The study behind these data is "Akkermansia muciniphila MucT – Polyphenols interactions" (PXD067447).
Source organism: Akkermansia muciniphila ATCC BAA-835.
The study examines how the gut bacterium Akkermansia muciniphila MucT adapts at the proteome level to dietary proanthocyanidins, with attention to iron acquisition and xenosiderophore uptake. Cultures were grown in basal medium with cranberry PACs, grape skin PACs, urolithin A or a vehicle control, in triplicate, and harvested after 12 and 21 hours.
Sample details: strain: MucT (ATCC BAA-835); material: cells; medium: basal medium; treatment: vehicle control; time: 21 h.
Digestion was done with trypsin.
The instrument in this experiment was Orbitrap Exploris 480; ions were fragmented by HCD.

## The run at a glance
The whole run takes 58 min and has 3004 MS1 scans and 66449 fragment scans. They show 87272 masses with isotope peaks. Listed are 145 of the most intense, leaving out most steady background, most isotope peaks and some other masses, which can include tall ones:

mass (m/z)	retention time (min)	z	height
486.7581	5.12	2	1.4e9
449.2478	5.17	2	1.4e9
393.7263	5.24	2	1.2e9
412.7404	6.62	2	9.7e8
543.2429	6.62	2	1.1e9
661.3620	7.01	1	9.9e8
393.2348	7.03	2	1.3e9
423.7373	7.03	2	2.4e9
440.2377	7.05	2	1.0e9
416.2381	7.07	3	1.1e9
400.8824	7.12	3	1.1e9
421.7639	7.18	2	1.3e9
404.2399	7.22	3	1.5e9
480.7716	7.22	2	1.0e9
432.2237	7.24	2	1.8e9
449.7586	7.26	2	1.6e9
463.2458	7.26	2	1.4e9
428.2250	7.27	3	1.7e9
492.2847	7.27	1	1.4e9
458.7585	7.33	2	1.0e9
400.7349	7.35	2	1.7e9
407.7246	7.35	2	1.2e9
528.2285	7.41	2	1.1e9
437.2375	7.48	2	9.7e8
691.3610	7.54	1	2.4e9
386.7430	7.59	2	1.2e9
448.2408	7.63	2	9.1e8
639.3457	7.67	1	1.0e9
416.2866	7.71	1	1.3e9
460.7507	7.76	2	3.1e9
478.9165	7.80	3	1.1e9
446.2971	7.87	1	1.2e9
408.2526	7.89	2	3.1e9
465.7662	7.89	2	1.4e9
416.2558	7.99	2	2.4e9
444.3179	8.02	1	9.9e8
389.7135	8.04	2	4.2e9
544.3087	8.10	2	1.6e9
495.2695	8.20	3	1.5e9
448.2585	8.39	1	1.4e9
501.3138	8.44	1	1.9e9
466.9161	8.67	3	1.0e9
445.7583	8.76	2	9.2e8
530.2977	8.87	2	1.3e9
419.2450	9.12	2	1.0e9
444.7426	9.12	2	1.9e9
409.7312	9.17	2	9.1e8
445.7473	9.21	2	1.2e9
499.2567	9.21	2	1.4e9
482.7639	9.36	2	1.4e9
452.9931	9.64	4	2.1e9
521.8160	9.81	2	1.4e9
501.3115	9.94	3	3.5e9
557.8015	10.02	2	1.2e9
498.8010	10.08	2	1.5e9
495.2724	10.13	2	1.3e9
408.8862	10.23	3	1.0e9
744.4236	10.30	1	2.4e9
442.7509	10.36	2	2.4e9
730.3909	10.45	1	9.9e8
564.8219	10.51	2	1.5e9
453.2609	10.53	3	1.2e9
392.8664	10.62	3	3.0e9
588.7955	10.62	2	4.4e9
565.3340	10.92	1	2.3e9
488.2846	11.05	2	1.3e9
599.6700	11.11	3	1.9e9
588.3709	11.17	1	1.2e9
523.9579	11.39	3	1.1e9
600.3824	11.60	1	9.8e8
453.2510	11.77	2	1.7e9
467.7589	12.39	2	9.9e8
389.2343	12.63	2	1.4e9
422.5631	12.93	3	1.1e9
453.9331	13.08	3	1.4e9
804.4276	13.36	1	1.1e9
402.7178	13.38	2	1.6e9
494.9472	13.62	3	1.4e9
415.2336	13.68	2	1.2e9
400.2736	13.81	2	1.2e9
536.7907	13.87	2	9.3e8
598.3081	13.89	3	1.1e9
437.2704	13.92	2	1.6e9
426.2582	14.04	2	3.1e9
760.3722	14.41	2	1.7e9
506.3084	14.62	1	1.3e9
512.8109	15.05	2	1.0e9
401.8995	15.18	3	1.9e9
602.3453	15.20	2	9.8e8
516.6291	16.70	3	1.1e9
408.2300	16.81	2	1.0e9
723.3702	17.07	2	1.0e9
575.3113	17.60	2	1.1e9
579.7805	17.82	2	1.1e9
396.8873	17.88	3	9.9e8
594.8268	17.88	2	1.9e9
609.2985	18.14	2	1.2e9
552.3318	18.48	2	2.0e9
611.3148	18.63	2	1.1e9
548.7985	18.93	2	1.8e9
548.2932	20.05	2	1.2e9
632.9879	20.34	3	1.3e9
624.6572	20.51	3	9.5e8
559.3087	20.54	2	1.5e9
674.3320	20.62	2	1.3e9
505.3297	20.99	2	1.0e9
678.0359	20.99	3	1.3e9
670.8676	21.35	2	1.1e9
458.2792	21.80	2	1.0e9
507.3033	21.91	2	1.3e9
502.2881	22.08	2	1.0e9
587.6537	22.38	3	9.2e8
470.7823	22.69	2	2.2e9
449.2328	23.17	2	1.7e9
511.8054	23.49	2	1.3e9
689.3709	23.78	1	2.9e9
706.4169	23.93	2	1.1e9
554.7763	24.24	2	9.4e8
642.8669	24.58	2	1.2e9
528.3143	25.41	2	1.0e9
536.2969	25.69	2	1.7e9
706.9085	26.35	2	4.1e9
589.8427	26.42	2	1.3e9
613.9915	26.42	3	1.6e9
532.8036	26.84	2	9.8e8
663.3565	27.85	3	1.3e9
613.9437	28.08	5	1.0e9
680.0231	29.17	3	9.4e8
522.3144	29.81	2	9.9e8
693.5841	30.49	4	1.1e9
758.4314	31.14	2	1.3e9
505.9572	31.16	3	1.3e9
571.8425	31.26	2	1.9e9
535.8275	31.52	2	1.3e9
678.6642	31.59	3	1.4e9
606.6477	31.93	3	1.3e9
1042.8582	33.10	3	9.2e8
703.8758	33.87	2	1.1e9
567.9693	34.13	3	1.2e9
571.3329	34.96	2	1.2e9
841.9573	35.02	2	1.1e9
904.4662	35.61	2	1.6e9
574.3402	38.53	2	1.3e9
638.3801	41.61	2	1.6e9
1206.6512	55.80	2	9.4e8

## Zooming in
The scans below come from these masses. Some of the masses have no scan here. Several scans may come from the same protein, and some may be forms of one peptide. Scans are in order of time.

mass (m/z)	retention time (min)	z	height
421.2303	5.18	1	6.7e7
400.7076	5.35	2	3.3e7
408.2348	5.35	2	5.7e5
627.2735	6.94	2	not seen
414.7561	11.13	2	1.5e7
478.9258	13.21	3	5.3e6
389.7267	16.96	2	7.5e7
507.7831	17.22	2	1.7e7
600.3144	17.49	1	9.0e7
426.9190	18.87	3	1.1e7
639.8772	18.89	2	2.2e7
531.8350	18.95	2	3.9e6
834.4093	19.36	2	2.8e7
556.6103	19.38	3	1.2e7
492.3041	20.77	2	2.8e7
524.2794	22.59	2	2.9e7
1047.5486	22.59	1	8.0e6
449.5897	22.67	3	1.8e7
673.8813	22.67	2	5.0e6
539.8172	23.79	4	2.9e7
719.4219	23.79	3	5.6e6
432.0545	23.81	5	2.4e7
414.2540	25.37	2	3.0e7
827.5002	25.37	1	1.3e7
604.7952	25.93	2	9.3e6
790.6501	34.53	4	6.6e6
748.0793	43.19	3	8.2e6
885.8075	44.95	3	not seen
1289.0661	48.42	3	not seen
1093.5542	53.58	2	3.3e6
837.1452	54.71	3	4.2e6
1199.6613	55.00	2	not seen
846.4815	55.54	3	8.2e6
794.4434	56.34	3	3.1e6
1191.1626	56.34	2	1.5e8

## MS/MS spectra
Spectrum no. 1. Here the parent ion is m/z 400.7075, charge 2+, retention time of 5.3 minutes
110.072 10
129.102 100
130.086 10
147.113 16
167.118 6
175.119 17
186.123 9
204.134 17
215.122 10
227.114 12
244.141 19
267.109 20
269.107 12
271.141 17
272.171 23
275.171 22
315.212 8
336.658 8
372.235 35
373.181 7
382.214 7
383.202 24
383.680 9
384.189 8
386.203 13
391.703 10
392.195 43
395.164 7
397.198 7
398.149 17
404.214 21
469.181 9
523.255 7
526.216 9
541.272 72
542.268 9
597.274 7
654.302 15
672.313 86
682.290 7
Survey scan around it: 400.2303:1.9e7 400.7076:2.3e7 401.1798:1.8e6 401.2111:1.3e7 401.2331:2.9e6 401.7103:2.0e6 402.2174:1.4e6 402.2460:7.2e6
Candidate sequences:
#1 KMHEAGK - high, 99%
Peaks accounted for:
* 129.102 = y1-H2O
* 672.313 = y6
* 541.272 = y5
* 392.195 = parent-NH3++
* 275.171 = y3
* 404.214 = y4
* 267.109 = int HE
* 398.149 = int MHE
* 204.134 = y2
* 271.141 = y5++
* 147.113 = y1
* 654.302 = b6
* 386.203 = y4-H2O
* 269.107 = int MH
* 391.703 = parent-H2O++
* 130.086 = y1-NH3
* 110.072 = imm. H
* 186.123 = y2-H2O
* 336.658 = y6++
* 523.255 = y5-H2O
* 597.274 = b5
* 397.198 = b3
* 395.164 = int HEAG

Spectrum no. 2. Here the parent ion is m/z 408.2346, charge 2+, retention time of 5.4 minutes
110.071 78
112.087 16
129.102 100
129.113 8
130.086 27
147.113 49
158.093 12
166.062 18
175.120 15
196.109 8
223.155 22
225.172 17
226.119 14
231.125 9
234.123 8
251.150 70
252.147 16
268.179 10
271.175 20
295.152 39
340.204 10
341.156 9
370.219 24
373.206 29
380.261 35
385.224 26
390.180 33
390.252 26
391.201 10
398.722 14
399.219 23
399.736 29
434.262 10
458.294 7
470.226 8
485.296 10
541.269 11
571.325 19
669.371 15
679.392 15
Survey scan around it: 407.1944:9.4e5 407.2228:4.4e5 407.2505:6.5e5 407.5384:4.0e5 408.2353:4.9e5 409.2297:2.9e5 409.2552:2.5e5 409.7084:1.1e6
Candidate sequences:
#1 KASDPAVK - low, 40%
Peaks accounted for:
* 129.102 = y1-H2O
* 147.113 = y1
* 130.086 = y1-NH3

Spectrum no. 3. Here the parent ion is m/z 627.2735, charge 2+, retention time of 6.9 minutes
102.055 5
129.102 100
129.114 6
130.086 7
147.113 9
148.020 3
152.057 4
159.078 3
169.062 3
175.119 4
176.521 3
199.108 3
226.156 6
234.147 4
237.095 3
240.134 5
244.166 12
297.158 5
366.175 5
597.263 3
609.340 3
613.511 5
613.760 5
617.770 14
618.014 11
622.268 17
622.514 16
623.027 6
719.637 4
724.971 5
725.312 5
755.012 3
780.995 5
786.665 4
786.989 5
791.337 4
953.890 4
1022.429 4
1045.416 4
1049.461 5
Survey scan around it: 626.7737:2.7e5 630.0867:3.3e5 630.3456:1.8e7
Candidate sequences: not identified

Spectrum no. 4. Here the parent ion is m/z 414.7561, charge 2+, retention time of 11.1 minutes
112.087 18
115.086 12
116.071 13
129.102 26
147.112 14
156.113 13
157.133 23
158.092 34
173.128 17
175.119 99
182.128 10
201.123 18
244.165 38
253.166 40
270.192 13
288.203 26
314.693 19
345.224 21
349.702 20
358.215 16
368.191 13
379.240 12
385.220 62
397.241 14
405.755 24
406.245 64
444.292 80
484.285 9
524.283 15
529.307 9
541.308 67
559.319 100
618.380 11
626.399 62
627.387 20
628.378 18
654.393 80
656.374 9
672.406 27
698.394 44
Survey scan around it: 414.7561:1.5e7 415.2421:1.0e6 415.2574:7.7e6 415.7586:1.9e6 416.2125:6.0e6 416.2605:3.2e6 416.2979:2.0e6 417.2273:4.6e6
Candidate sequences:
#1 LRDVGLR - high, 99%
Peaks accounted for:
* 559.319 = y5
* 175.119 = y1
* 654.393 = b6
* 444.292 = y4
* 541.308 = b5
* 406.245 = parent-NH3++
* 626.399 = a6
* 385.220 = b3
* 698.394 = y6-NH3
* 253.166 = b2-NH3
* 158.092 = y1-NH3
* 288.203 = y2
* 405.755 = parent-H2O++
* 345.224 = y3
* 349.702 = y6-NH3++
* 112.087 = imm. R-NH3
* 358.215 = y6++
* 524.283 = b5-NH3
* 368.191 = b3-NH3
* 270.192 = b2
* 484.285 = b4

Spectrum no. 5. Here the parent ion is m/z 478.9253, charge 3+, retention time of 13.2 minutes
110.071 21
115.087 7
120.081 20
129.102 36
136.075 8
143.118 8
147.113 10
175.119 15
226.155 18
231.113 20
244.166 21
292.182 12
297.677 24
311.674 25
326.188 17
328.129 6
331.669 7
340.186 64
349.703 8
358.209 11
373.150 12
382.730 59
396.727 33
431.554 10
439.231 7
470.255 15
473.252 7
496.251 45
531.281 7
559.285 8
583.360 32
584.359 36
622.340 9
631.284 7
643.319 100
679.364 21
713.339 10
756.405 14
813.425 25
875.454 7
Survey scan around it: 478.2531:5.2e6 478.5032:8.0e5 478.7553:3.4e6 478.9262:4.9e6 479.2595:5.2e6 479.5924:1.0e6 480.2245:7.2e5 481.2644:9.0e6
Candidate sequences:
#1 KRAEHGIFGYTR - high, 99%
Peaks accounted for:
* 643.319 = y5
* 340.186 = b6++
* 496.251 = y4
* 396.727 = b7++
* 813.425 = y7
* 311.674 = b5++
* 110.071 = imm. H
* 679.364 = b6
* 120.081 = imm. F
* 175.119 = y1
* 756.405 = y6
* 622.340 = b5
* 136.075 = imm. Y
* 331.669 = b6-NH3++
* 439.231 = y3
* 473.252 = parent-NH3+++

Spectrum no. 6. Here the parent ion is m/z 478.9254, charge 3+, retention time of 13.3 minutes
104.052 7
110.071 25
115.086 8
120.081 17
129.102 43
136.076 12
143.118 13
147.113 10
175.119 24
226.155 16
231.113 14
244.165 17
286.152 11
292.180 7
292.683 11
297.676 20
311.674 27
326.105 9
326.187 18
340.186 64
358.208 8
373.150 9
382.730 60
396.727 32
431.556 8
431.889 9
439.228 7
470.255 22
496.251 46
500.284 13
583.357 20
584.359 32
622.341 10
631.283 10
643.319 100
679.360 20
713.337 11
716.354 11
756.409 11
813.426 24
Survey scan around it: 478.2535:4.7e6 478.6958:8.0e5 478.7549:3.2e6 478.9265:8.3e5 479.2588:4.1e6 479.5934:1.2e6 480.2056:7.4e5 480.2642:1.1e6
Same precursor as scan 5 and at about the same time. Recurring here: scan 5's b6++, b7++, y1, y3, y4, y5, y6 and y7.
Candidate sequences:
#1 KRAEHGIFGYTR - high, 99%
Peaks accounted for:
* 643.319 = y5
* 340.186 = b6++
* 496.251 = y4
* 396.727 = b7++
* 311.674 = b5++
* 110.071 = imm. H
* 813.426 = y7
* 175.119 = y1
* 470.255 = b8++
* 679.360 = b6
* 120.081 = imm. F
* 136.076 = imm. Y
* 756.409 = y6
* 622.341 = b5
* 439.228 = y3

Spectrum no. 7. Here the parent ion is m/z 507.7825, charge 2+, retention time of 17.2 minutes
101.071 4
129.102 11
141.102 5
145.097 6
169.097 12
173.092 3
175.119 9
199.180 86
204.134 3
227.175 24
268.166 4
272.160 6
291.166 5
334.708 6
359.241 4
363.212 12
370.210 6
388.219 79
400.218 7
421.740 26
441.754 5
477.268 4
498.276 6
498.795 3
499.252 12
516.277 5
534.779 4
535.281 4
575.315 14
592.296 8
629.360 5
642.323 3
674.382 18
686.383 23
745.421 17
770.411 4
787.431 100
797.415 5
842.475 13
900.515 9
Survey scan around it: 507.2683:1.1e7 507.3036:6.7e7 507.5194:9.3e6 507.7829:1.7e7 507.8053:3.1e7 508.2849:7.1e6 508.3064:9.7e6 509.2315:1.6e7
Candidate sequences:
#1 TAPAVTDAIR - high, 99%
Peaks accounted for:
* 421.740 = y8++
* 674.382 = y6
* 745.421 = y7
* 575.315 = y5
* 842.475 = y8
* 175.119 = y1
* 145.097 = a2
* 359.241 = y3
* 173.092 = b2
Likely interfering peptide: IITGLQPSGK, charge 2, m/z 507.30; its peaks: y2 204.134, b2 227.175, y3 291.166, y4 388.219, y5 516.277, y6 629.360, y7 686.383, y8 787.431, y9 900.515

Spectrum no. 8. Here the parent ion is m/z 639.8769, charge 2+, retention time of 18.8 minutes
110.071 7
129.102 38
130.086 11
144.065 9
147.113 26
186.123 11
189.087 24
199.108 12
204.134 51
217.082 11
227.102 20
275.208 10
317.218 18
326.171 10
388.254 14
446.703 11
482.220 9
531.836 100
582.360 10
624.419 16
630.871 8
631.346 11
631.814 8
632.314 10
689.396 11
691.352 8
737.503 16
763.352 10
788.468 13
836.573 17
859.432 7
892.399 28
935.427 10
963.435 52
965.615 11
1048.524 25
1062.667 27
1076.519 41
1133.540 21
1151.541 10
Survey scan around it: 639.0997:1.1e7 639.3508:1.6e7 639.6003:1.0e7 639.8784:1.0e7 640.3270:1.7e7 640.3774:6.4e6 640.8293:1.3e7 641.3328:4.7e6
Candidate sequences:
#1 DTPEVIHLVKK - high, 99%
Peaks accounted for:
* 531.836 = y9++
* 129.102 = y1-H2O
* 1062.667 = y9
* 147.113 = y1
* 189.087 = a2
* 836.573 = y7
* 624.419 = y5
* 737.503 = y6
* 965.615 = y8
* 217.082 = b2
* 689.396 = int PEVIHL
* 130.086 = y1-NH3
* 326.171 = int PEV
* 275.208 = y2
* 582.360 = y10++
* 630.871 = parent-H2O++
* 110.071 = imm. H
Likely interfering peptide: YRTPNMEALGK, charge 2, m/z 640.33; its peaks: y2 204.134, y3 317.218, y4 388.254, b5 632.314, b6 763.352, y8 859.432, b7 892.399, b8 963.435, b9 1076.519, b10 1133.540

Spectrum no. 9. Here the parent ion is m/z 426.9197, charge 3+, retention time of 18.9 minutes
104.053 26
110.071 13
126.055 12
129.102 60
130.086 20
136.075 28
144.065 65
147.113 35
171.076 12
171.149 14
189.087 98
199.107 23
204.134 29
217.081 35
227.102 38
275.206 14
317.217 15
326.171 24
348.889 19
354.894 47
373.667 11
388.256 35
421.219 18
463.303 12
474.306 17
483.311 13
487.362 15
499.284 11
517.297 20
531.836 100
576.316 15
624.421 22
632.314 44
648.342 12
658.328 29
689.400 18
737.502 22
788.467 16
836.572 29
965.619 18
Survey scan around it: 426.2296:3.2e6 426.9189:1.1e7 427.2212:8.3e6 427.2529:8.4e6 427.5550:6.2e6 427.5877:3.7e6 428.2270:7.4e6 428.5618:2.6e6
Same neutral mass as scan 8, at another charge and at about the same time. Recurring here: that scan's b2, y1, y2, y5, y6, y7, y8 and y9++.
Candidate sequences:
#1 DTPEVIHLVKK - high, 99%
Peaks accounted for:
* 531.836 = y9++
* 189.087 = a2
* 129.102 = y1-H2O
* 354.894 = y9+++
* 227.102 = int PE
* 217.081 = b2
* 147.113 = y1
* 836.572 = y7
* 326.171 = int PEV
* 199.107 = int TP
* 737.502 = y6
* 624.421 = y5
* 130.086 = y1-NH3
* 689.400 = int PEVIHL
* 965.619 = y8
* 474.306 = y8-H2O++
* 487.362 = y4
* 576.316 = int PEVIH
* 275.206 = y2
* 110.071 = imm. H
* 483.311 = y8++
* 463.303 = int VIHL
Likely interfering peptide: YRTPNMEALGK, charge 3, m/z 427.22; its peaks: y2 204.134, y3 317.217, y4 388.256, b3 421.219, y5 517.297, b5 632.314, y6 648.342

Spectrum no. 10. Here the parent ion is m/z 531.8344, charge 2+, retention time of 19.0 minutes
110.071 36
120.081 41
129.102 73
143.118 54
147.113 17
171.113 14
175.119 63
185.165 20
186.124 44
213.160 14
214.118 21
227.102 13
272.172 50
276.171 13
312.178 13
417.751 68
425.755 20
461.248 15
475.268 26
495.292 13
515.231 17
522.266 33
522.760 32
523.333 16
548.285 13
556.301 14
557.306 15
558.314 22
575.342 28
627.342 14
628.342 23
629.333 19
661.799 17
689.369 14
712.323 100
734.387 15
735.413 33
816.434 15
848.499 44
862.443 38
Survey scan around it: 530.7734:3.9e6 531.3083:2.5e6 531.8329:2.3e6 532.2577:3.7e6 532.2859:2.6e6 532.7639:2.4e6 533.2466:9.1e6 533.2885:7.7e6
Candidate sequences:
#1 LVFKPFRR - very low, 30%
Peaks accounted for:
* 175.119 = y1
* 120.081 = imm. F
* 575.342 = y4
* 558.314 = y4-NH3
* 185.165 = a2
* 425.755 = y6++
* 213.160 = b2

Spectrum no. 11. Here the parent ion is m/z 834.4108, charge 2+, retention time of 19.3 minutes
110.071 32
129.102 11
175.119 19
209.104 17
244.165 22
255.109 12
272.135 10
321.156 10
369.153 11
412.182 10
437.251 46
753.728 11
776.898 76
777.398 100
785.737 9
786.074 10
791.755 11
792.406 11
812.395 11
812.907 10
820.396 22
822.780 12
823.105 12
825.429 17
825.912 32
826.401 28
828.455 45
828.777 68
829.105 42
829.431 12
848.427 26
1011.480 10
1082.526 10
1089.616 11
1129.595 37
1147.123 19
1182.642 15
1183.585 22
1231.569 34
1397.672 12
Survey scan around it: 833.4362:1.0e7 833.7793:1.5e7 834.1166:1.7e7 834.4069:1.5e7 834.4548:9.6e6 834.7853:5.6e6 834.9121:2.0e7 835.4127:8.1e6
Candidate sequences:
#1 DRNVTAYPAQDVYR - high, 99%
Peaks accounted for:
* 777.398 = y13++ iso1
* 776.898 = y13++
* 437.251 = y3
* 1231.569 = b11
* 848.427 = y7
* 820.396 = b7
* 1183.585 = y10
* 175.119 = y1
* 255.109 = b2-NH3
* 369.153 = b3-NH3
* 272.135 = b2
* 321.156 = y2-NH3
* 1082.526 = y9
* 1011.480 = y8
* 412.182 = int PAQD

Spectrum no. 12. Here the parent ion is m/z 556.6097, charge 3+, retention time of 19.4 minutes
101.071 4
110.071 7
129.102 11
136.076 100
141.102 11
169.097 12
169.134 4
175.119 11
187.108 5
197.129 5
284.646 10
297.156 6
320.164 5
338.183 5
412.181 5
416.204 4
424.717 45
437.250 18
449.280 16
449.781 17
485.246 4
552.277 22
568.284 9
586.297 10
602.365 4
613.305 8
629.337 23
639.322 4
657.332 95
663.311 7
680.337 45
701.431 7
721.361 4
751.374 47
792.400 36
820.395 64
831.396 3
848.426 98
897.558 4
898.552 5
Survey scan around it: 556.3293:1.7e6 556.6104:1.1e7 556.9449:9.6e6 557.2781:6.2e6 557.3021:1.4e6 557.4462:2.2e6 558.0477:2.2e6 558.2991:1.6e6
Same neutral mass as scan 11, at another charge and at about the same time. The peaks in common include scan 11's b7, y1, y3 and y7.
Candidate sequences:
#1 DRNVTAYPAQDVYR - high, 99%
Peaks accounted for:
* 136.076 = imm. Y
* 848.426 = y7
* 657.332 = b6
* 820.395 = b7
* 751.374 = y6
* 424.717 = y7++
* 680.337 = y5
* 792.400 = a7
* 629.337 = a6
* 552.277 = y4
* 437.250 = y3
* 169.097 = int PA
* 141.102 = int PA-CO
* 175.119 = y1
* 284.646 = b5-H2O++
* 586.297 = b5
* 568.284 = b5-H2O
* 663.311 = y5-NH3
* 297.156 = int PAQ
* 338.183 = y2
* 412.181 = int PAQD
* 320.164 = b6-H2O++
* 416.204 = y7-NH3++
* 485.246 = b4
* 101.071 = imm. Q
* 639.322 = b6-H2O
* 831.396 = y7-NH3

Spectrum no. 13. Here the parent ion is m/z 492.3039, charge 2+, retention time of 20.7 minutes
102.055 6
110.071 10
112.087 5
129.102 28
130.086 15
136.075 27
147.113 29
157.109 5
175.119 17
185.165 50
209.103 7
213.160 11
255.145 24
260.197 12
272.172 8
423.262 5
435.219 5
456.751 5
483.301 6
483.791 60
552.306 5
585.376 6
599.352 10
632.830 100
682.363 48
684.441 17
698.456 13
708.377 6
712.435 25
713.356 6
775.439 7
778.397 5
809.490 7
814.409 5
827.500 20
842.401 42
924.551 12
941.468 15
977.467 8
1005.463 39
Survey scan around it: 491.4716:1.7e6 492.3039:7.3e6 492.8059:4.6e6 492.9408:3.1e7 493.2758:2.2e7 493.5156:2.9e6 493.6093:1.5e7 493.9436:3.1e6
Candidate sequences:
#1 REILSIPR - high, 99%
Peaks accounted for:
* 483.791 = parent-NH3++
* 712.435 = b6
* 255.145 = y2-NH3
* 827.500 = y7
* 684.441 = a6
* 175.119 = y1
* 698.456 = y6
* 599.352 = b5
* 272.172 = y2
* 809.490 = b7
* 483.301 = parent-H2O++
* 102.055 = imm. E
* 585.376 = y5
* 112.087 = imm. R-NH3
* 157.109 = y1-H2O

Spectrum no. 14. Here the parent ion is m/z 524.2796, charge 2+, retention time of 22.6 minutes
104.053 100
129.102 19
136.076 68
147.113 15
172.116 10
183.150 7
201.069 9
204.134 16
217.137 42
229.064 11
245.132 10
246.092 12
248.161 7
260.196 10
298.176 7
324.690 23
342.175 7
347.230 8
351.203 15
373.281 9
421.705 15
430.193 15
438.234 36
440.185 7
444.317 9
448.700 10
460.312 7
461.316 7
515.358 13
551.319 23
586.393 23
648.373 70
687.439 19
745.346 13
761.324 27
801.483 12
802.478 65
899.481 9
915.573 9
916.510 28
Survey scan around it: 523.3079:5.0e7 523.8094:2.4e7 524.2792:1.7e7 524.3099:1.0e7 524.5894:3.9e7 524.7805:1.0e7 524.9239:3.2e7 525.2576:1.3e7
Candidate sequences:
#1 MNDTAAAILK - high, 99%
Peaks accounted for:
* 104.053 = imm. M
* 802.478 = y8
* 916.510 = y9
* 586.393 = y6
* 687.439 = y7
* 129.102 = y1-H2O
* 147.113 = y1
* 515.358 = y5
* 246.092 = b2
* 229.064 = b2-NH3
* 260.196 = y2
* 373.281 = y3
* 444.317 = y4
* 899.481 = y9-NH3
Likely interfering peptide: MGNKESNYPLSFGK, charge 3, m/z 524.59; its peaks: y2 204.134, y3 351.203, y4 438.234, y5 551.319, y6 648.373, b7 761.324

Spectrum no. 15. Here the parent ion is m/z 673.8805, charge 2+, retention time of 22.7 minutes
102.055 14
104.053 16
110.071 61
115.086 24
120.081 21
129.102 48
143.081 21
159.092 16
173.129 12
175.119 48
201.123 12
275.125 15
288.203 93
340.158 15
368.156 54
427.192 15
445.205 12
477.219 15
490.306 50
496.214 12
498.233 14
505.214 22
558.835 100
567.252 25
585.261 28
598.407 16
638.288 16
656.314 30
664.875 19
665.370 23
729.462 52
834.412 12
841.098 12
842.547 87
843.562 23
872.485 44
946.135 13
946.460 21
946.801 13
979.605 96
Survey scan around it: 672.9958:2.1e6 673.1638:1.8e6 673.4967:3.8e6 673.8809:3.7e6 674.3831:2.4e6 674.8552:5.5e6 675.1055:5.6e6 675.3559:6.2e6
Candidate sequences:
#1 TEHHLNLLTIR - high, 99%
Peaks accounted for:
* 558.835 = y9++
* 979.605 = y8
* 288.203 = y2
* 842.547 = y7
* 110.071 = imm. H
* 368.156 = b3
* 729.462 = y6
* 490.306 = y8++
* 175.119 = y1
* 665.370 = parent-NH3++
* 505.214 = b4
* 664.875 = parent-H2O++
* 275.125 = int HH
* 340.158 = a3
* 477.219 = a4
* 102.055 = imm. E

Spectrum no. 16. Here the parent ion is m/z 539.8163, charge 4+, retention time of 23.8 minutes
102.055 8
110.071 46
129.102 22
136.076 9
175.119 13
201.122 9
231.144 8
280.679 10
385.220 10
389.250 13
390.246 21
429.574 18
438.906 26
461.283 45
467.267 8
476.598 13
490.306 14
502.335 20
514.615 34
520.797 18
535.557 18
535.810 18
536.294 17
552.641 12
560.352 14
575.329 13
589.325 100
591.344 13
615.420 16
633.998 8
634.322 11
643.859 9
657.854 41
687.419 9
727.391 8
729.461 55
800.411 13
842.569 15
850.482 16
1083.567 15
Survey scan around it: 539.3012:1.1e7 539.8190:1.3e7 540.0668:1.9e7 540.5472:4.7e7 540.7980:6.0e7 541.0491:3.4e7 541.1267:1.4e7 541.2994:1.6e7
Against scan 15, this peptide measures about 809.49 Da heavier. Shared peaks include scan 15's y1, y6 and y8++.
Candidate sequences:
#1 LRDVGLRTEHHLNLLTIR - high, 99%
Peaks accounted for:
* 589.325 = b10++
* 729.461 = y6
* 110.071 = imm. H
* 657.854 = b11++
* 514.615 = b13+++
* 438.906 = b11+++
* 502.335 = y4
* 520.797 = b9++
* 535.810 = parent-NH3++++ iso1
* 535.557 = parent-NH3++++
* 615.420 = y5
* 490.306 = y8++
* 175.119 = y1
* 389.250 = y3
* 476.598 = b12+++
* 591.344 = y15+++
* 385.220 = b3
* 102.055 = imm. E

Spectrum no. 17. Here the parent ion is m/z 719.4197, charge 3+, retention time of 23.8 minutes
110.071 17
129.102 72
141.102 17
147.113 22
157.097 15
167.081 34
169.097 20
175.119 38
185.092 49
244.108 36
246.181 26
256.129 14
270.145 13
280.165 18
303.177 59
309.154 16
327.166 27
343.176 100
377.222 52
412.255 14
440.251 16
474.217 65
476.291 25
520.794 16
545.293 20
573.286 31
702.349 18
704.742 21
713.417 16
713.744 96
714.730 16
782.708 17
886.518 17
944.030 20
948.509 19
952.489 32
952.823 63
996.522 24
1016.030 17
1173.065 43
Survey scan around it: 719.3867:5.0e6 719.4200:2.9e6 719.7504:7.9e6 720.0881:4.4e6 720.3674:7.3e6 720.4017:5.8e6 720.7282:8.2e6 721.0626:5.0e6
Candidate sequences:
#1 LRDVGLRTEHHLNLLTIR - low, 60%
Peaks accounted for:
* 713.744 = parent-NH3+++
* 175.119 = y1
* 944.030 = y16++
* 886.518 = y15++
* 110.071 = imm. H
* 713.417 = parent-H2O+++
* 520.794 = b9++

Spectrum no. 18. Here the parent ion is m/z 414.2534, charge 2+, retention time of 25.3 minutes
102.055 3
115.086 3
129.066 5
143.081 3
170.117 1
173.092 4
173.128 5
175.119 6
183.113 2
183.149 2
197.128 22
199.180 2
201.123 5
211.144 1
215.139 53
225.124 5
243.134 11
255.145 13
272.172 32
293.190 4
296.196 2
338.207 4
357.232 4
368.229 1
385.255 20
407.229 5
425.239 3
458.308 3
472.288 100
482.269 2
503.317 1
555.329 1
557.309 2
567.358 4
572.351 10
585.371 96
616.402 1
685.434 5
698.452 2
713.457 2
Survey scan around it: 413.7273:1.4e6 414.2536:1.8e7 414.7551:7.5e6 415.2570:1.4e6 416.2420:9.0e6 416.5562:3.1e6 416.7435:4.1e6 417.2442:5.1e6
Compared with scan 13, the neutral mass is about 156.10 Da lighter. Recurring here: that scan's y1, y2, y5 and y6.
Candidate sequences:
#1 EILSIPR - high, 99%
Peaks accounted for:
* 472.288 = y4
* 585.371 = y5
* 215.139 = a2
* 272.172 = y2
* 385.255 = y3
* 255.145 = y2-NH3
* 243.134 = b2
* 175.119 = y1
* 201.123 = int LS
* 173.128 = int LS-CO
* 225.124 = b2-H2O
* 338.207 = b3-H2O
* 293.190 = y5++
* 567.358 = y5-H2O
* 425.239 = b4-H2O
* 102.055 = a1
* 183.113 = int LS-H2O
* 698.452 = y6
* 183.149 = int IP-CO
* 211.144 = int IP
* 368.229 = y3-NH3

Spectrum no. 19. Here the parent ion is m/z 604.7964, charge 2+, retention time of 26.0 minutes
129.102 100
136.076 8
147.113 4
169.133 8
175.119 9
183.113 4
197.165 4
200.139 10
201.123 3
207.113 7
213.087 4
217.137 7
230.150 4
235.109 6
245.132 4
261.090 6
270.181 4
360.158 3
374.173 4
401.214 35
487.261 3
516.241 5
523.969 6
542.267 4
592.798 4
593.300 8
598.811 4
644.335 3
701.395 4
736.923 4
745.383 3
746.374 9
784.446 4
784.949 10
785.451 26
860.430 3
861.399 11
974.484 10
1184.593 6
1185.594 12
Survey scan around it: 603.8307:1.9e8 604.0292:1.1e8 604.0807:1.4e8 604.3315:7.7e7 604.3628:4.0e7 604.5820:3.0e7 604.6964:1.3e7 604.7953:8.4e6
Candidate sequences:
#1 YALDAEELER - fairly high, 90%
Peaks accounted for:
* 861.399 = y7
* 974.484 = y8
* 746.374 = y6
* 175.119 = y1
* 136.076 = imm. Y
* 207.113 = a2
* 235.109 = b2

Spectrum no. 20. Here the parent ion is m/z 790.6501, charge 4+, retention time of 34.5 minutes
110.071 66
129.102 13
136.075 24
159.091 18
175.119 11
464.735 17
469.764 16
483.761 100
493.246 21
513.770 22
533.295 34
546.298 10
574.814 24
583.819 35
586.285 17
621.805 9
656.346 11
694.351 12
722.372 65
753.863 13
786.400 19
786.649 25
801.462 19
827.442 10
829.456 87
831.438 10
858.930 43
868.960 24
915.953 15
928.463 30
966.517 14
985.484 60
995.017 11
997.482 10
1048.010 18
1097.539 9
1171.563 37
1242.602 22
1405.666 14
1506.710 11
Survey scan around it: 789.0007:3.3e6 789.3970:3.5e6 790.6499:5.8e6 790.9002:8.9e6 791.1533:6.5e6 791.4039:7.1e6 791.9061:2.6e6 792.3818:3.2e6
Candidate sequences:
#1 LRFESPVHVTYNPLTYAWGPHEQYVR - high, 99%
Peaks accounted for:
* 483.761 = b8++
* 829.456 = b7
* 110.071 = imm. H
* 722.372 = b12++
* 985.484 = y8
* 858.930 = y14++
* 1171.563 = y9
* 583.819 = b10++
* 533.295 = b9++
* 928.463 = y7
* 786.649 = parent-NH3++++ iso1
* 574.814 = b10-H2O++
* 868.960 = b15-H2O++
* 136.075 = imm. Y
* 1242.602 = y10
* 493.246 = y8++
* 801.462 = a7
* 786.400 = parent-NH3++++
* 1048.010 = y17++
* 159.091 = imm. W
* 586.285 = y9++
* 464.735 = y7++
* 915.953 = y15++
* 966.517 = b8
* 1405.666 = y11
* 753.863 = y12++
* 694.351 = y5
* 1506.710 = y12
* 656.346 = b11-H2O++
* 995.017 = b17++
* 175.119 = y1
* 997.482 = y16++
* 546.298 = b4
* 827.442 = b14++
* 621.805 = y10++
* 1097.539 = y18++

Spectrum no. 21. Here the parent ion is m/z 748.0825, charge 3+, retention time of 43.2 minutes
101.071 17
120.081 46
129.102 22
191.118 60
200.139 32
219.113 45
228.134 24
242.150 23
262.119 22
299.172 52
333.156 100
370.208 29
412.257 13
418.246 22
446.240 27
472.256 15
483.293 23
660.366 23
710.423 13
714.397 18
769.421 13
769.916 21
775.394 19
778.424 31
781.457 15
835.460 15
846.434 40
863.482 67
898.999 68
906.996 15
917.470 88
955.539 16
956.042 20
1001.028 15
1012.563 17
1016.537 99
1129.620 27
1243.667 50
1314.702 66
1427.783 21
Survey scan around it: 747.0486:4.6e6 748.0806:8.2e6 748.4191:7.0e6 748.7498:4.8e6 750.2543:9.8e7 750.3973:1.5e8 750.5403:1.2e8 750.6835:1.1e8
Candidate sequences:
#1 AFNLAGIQIANIVAADEEVRK - high, 99%
Peaks accounted for:
* 333.156 = b3
* 1016.537 = y9
* 917.470 = y8
* 898.999 = y17++
* 863.482 = y16++
* 1314.702 = y12
* 191.118 = a2
* 299.172 = int NLA
* 1243.667 = y11
* 120.081 = imm. F
* 219.113 = b2
* 846.434 = y7
* 200.139 = int NL-CO
* 778.424 = y14++
* 370.208 = int AGIQ
* 1129.620 = y10
* 446.240 = b4
* 228.134 = int NL
* 242.150 = int IQ
* 660.366 = y5
* 129.102 = y1-H2O
* 418.246 = a4
* 262.119 = int FN
* 769.916 = y14-NH3++
* 1427.783 = y13
* 956.042 = y18++ iso1
* 775.394 = y6
* 714.397 = y13++
* 1012.563 = y19++
* 101.071 = imm. Q
* 955.539 = y18++
* 769.421 = y14-H2O++
* 412.257 = int GIQI

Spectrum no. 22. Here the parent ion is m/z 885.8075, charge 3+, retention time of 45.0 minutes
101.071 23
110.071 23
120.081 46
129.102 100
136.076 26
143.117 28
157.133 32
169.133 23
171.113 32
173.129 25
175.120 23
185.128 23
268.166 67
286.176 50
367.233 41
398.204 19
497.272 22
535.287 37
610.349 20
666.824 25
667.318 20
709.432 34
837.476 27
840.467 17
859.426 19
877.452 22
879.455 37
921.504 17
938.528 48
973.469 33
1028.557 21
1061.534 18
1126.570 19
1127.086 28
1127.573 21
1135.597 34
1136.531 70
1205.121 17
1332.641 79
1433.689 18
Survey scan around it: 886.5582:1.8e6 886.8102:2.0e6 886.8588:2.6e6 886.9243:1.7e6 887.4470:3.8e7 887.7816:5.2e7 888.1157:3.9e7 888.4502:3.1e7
Candidate sequences:
#1 ALTVPGDKVLVQTPVYNCFFSSIR with an M+1 precursor - fairly high, 90%
Peaks accounted for:
* 1332.641 = y11
* 1136.531 = y9
* 268.166 = b3-H2O
* 286.176 = b3
* 120.081 = imm. F
* 367.233 = b4-H2O
* 879.455 = parent-H2O+++
* 1135.597 = y20++
* 973.469 = y8
* 157.133 = a2
* 1127.086 = y20-NH3++
* 136.076 = imm. Y
* 666.824 = y11++
* 175.120 = y1
* 185.128 = b2
* 101.071 = imm. Q
* 497.272 = int PGDKV
* 1126.570 = y20-H2O++
* 859.426 = y7
* 398.204 = int PGDK
* 1433.689 = y12

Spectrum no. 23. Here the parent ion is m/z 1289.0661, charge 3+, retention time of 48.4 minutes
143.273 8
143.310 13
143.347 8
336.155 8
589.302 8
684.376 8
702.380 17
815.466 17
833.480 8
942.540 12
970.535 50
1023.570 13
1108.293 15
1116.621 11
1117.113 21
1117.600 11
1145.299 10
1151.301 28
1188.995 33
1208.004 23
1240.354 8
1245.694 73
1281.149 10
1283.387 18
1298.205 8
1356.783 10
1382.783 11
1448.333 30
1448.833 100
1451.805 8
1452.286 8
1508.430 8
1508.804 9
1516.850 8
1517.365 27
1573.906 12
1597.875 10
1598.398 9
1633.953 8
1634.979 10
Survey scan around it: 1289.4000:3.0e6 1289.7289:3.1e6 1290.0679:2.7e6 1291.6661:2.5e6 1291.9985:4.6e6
Candidate sequences:
#1 SFTIGTLLHPSPASPIANKLWPERPIQQLKELGIL - low, 60%
Peaks accounted for:
* 970.535 = b9
* 1448.333 = y26++
* 1283.387 = parent-NH3+++
* 702.380 = b7-H2O
* 815.466 = b8-H2O
* 1023.570 = b20++
* 942.540 = a9
* 1116.621 = b21++
* 336.155 = b3
* 833.480 = b8
* 1633.953 = y14
* 589.302 = b6-H2O
* 1516.850 = y27++

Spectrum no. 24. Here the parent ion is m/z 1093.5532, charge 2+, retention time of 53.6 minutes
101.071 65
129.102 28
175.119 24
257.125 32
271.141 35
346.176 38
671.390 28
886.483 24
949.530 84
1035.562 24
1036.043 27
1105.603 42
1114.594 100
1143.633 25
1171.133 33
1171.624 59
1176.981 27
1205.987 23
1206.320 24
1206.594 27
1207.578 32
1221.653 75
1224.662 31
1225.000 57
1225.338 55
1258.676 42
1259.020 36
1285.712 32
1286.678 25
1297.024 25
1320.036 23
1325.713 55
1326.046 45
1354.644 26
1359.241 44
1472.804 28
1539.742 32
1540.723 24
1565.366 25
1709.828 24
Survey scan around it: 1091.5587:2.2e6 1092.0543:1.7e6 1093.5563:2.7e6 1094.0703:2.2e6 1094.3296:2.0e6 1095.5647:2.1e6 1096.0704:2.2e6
Candidate sequences:
#1 YTVIGLGQFGQELCTELSAR with an M+1 precursor - very low, 25%
#2 YTVIGLGQFGQ[Deamidated]ELCTELSAR - very low, 20%
#3 EIGGIEHSTFLWVRGEEAR - very low, 15%
Fragments explained for the leading candidate:
* 101.071 = imm. Q
* 346.176 = b3-H2O
* 1206.594 = y11
* 175.119 = y1

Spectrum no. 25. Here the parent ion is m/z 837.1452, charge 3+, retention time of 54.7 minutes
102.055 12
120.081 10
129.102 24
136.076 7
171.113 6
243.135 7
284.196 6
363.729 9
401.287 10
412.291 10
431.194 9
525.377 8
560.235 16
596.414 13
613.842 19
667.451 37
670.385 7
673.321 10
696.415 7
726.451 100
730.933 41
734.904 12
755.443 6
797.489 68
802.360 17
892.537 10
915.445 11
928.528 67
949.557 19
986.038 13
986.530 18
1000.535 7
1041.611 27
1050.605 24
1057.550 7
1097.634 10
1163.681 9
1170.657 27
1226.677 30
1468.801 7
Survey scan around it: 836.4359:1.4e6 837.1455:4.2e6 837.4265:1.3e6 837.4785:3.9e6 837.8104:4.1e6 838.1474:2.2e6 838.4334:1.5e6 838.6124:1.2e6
Candidate sequences:
#1 KVAILAAPGFEEIELMAPLDILR - high, 99%
Peaks accounted for:
* 726.451 = y6
* 797.489 = y7
* 928.528 = y8
* 667.451 = b7
* 1226.677 = b12
* 1041.611 = y9
* 1170.657 = y10
* 613.842 = b12++
* 560.235 = int PGFEE
* 596.414 = b6
* 734.904 = b14++
* 102.055 = imm. E
* 412.291 = b4
* 401.287 = y3
* 120.081 = imm. F
* 673.321 = int PGFEEI
* 1097.634 = b11
* 431.194 = int PGFE
* 363.729 = y6++
* 525.377 = b5
* 243.135 = int EI
* 1468.801 = b14
* 670.385 = b13++
* 171.113 = int VA
* 284.196 = int VAI

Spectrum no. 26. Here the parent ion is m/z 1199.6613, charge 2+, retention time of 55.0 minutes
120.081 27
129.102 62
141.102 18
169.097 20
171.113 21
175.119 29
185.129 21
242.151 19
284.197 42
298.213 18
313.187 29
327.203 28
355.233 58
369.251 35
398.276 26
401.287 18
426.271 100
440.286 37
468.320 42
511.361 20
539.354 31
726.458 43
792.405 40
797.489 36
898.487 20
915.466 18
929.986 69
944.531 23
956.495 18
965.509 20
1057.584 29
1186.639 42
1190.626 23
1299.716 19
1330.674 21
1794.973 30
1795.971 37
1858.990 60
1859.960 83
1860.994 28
Candidate sequences:
#1 VAILAAPGFEEIELM[Oxidation]APLDILR with an M+1 precursor - high, 98%
Peaks accounted for:
* 929.986 = y16++
* 1858.990 = y16
* 726.458 = y6
* 284.197 = b3
* 468.320 = b5
* 1186.639 = y10
* 1795.971 = y16-CH4SO iso1
* 797.489 = y7
* 369.251 = int AILA
* 539.354 = b6
* 1794.973 = y16-CH4SO
* 1057.584 = y19++
* 175.119 = y1
* 120.081 = imm. F
* 1190.626 = parent-NH3++
* 944.531 = y8
* 185.129 = int AI
* 171.113 = b2
* 169.097 = int AP
* 511.361 = a6
* 965.509 = y17++
* 1299.716 = y11
* 141.102 = int AP-CO
* 401.287 = y3
* 298.213 = int AIL
* 956.495 = y17-H2O++

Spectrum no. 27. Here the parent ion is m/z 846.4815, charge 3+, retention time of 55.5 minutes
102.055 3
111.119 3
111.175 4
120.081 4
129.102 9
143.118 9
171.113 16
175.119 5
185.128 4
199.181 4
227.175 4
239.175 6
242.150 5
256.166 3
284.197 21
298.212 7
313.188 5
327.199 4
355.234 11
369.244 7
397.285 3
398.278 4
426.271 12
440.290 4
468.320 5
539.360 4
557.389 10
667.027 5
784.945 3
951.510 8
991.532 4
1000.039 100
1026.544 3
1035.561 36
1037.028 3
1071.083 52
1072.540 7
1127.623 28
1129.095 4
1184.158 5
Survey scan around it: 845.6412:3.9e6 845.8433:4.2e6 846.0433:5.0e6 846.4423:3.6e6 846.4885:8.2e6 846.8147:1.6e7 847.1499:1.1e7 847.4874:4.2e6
Candidate sequences:
#1 VAILAAPGFEEIELMAPLDILRR - fairly high, 90%
Peaks accounted for:
* 1000.039 = y17++
* 1071.083 = y19++
* 1035.561 = y18++
* 1127.623 = y20++
* 284.197 = b3
* 171.113 = b2
* 557.389 = y4
* 143.118 = a2
* 951.510 = y16++
* 298.212 = int AIL
* 175.119 = y1
* 1184.158 = y21++
* 468.320 = b5
* 199.181 = int IL-CO
* 991.532 = y17-NH3++
* 185.128 = int AI
* 227.175 = int IL
* 539.360 = b6
* 120.081 = imm. F
* 256.166 = int LAA
* 397.285 = b4
* 1026.544 = y18-H2O++
* 784.945 = y13++
* 102.055 = imm. E

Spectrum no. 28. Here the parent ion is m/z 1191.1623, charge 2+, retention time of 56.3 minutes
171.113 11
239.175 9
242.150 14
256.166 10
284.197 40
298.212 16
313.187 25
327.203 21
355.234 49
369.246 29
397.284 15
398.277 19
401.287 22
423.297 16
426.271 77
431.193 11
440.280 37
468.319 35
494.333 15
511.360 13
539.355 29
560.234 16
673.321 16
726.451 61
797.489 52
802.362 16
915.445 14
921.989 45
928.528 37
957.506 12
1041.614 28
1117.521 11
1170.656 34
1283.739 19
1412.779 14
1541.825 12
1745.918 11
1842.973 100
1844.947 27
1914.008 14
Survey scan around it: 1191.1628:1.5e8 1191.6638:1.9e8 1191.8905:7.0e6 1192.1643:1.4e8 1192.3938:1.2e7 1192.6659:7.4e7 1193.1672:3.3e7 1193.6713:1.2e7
Relative to scan 25, the neutral mass is about 128.10 Da lighter. Recurring here: scan 25's y3, y6, y7, y8, y9 and y10. Moved by the same mass: scan 25's b6 to 468.319 (b5 here), b7 to 539.355 (b6 here).
Candidate sequences:
#1 VAILAAPGFEEIELMAPLDILR - high, 99%
Peaks accounted for:
* 1842.973 = y16
* 726.451 = y6
* 797.489 = y7
* 921.989 = y16++
* 284.197 = b3
* 928.528 = y8
* 468.319 = b5
* 1170.656 = y10
* 539.355 = b6
* 1041.614 = y9
* 401.287 = y3
* 1283.739 = y11
* 298.212 = int AIL
* 560.234 = int PGFEE
* 673.321 = int PGFEEI
* 397.284 = b4
* 1914.008 = y17
* 1412.779 = y12
* 511.360 = a6
* 1541.825 = y13
* 957.506 = y17++
* 431.193 = int PGFE
* 1745.918 = y15
* 171.113 = b2
* 256.166 = int LAA

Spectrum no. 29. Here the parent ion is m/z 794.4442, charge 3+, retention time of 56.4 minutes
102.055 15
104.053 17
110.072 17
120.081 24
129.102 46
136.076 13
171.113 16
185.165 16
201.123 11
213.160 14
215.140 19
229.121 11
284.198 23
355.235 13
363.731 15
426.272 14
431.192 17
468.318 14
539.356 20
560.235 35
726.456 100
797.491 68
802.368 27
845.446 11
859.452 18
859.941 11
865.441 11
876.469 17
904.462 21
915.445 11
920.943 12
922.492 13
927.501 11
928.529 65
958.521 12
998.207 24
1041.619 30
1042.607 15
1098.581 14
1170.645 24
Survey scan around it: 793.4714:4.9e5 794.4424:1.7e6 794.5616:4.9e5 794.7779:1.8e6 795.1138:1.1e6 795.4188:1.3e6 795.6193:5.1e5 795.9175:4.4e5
Same neutral mass as scan 28, in a different charge state and at about the same time. The peaks in common include scan 28's b3, b5, b6, y6, y7, y8, y9 and y10.
Candidate sequences:
#1 VAILAAPGFEEIELMAPLDILR - fairly high, 90%
Peaks accounted for:
* 726.456 = y6
* 797.491 = y7
* 928.529 = y8
* 560.235 = int PGFEE
* 1041.619 = y9
* 1170.645 = y10
* 120.081 = imm. F
* 284.198 = b3
* 539.356 = b6
* 431.192 = int PGFE
* 104.053 = imm. M
* 171.113 = b2
* 363.731 = y6++
* 102.055 = imm. E
* 1098.581 = b11
* 468.318 = b5
* 201.123 = int LD-CO
* 229.121 = int LD

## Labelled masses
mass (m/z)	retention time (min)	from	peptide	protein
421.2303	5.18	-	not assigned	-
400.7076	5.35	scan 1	KMHEAGK	DJ-1 family protein (B2UQP3)
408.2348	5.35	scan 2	KASDPAVK (only a guess)	cysteine-S-conjugate beta-lyase (B2UN05), if the peptide is right
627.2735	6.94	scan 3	not assigned	-
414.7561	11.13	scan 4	LRDVGLR	TrkA-N domain protein (B2UQA5)
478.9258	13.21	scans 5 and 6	KRAEHGIFGYTR	cysteine-S-conjugate beta-lyase (B2UN05)
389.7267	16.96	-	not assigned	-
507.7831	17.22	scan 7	TAPAVTDAIR	cysteine-S-conjugate beta-lyase (B2UN05)
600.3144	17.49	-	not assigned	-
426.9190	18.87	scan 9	DTPEVIHLVKK	DJ-1 family protein (B2UQP3)
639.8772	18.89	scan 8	DTPEVIHLVKK	DJ-1 family protein (B2UQP3)
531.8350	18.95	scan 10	LVFKPFRR (only a guess)	-
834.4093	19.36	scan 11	DRNVTAYPAQDVYR	DJ-1 family protein (B2UQP3)
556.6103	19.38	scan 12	DRNVTAYPAQDVYR	DJ-1 family protein (B2UQP3)
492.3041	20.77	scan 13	REILSIPR	TrkA-N domain protein (B2UQA5)
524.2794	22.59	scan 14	MNDTAAAILK	Uracil-DNA glycosylase superfamily (B2UMA6)
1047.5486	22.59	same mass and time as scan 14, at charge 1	MNDTAAAILK	Uracil-DNA glycosylase superfamily (B2UMA6)
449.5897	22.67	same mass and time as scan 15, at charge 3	TEHHLNLLTIR	TrkA-N domain protein (B2UQA5)
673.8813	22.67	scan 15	TEHHLNLLTIR	TrkA-N domain protein (B2UQA5)
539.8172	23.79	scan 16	LRDVGLRTEHHLNLLTIR	TrkA-N domain protein (B2UQA5)
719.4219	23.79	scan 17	LRDVGLRTEHHLNLLTIR (uncertain)	TrkA-N domain protein (B2UQA5), if the peptide is right
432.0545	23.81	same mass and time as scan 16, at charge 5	LRDVGLRTEHHLNLLTIR	TrkA-N domain protein (B2UQA5)
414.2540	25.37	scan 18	EILSIPR	TrkA-N domain protein (B2UQA5)
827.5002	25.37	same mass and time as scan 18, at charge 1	EILSIPR	TrkA-N domain protein (B2UQA5)
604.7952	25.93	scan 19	YALDAEELER	cysteine-S-conjugate beta-lyase (B2UN05)
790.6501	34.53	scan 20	LRFESPVHVTYNPLTYAWGPHEQYVR	Uracil-DNA glycosylase superfamily (B2UMA6)
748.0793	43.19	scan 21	AFNLAGIQIANIVAADEEVRK	cysteine-S-conjugate beta-lyase (B2UN05)
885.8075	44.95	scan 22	ALTVPGDKVLVQTPVYNCFFSSIR with an M+1 precursor	cysteine-S-conjugate beta-lyase (B2UN05)
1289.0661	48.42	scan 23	SFTIGTLLHPSPASPIANKLWPERPIQQLKELGIL (uncertain)	Uracil-DNA glycosylase superfamily (B2UMA6), if the peptide is right
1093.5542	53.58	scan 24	YTVIGLGQFGQELCTELSAR with an M+1 precursor (only a guess)	TrkA-N domain protein (B2UQA5), if the peptide is right
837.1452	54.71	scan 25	KVAILAAPGFEEIELMAPLDILR	DJ-1 family protein (B2UQP3)
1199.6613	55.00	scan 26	VAILAAPGFEEIELM[Oxidation]APLDILR with an M+1 precursor	DJ-1 family protein (B2UQP3)
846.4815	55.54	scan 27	VAILAAPGFEEIELMAPLDILRR	DJ-1 family protein (B2UQP3)
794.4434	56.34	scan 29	VAILAAPGFEEIELMAPLDILR	DJ-1 family protein (B2UQP3)
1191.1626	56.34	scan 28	VAILAAPGFEEIELMAPLDILR	DJ-1 family protein (B2UQP3)

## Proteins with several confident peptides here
- Scans 1, 8, 9, 11, 12, 25, 26, 27, 28 and 29: 6 peptides of DJ-1 family protein (Amuc_0946, B2UQP3). These scans cover residues 3-26, 79-95 and 115-128 of its 187 residues.
- Scans 4, 13, 15, 16 and 18: 5 peptides of TrkA-N domain protein (Amuc_0807, B2UQA5). These scans cover residues 161-178 and 189-196 of its 234 residues. Scans 17 and 24 may belong here too.
- Scans 5, 6, 7, 19, 21 and 22: 5 peptides of cysteine-S-conjugate beta-lyase (Amuc_1798, B2UN05). These scans cover residues 39-60, 102-125, 143-152 and 233-253 of its 401 residues. Scan 2 may belong here too.
- Scans 14 and 20: 2 peptides of Uracil-DNA glycosylase superfamily (Amuc_0211, B2UMA6). These scans cover residues 1-10 and 22-47 of its 243 residues. Scan 23 may belong here too.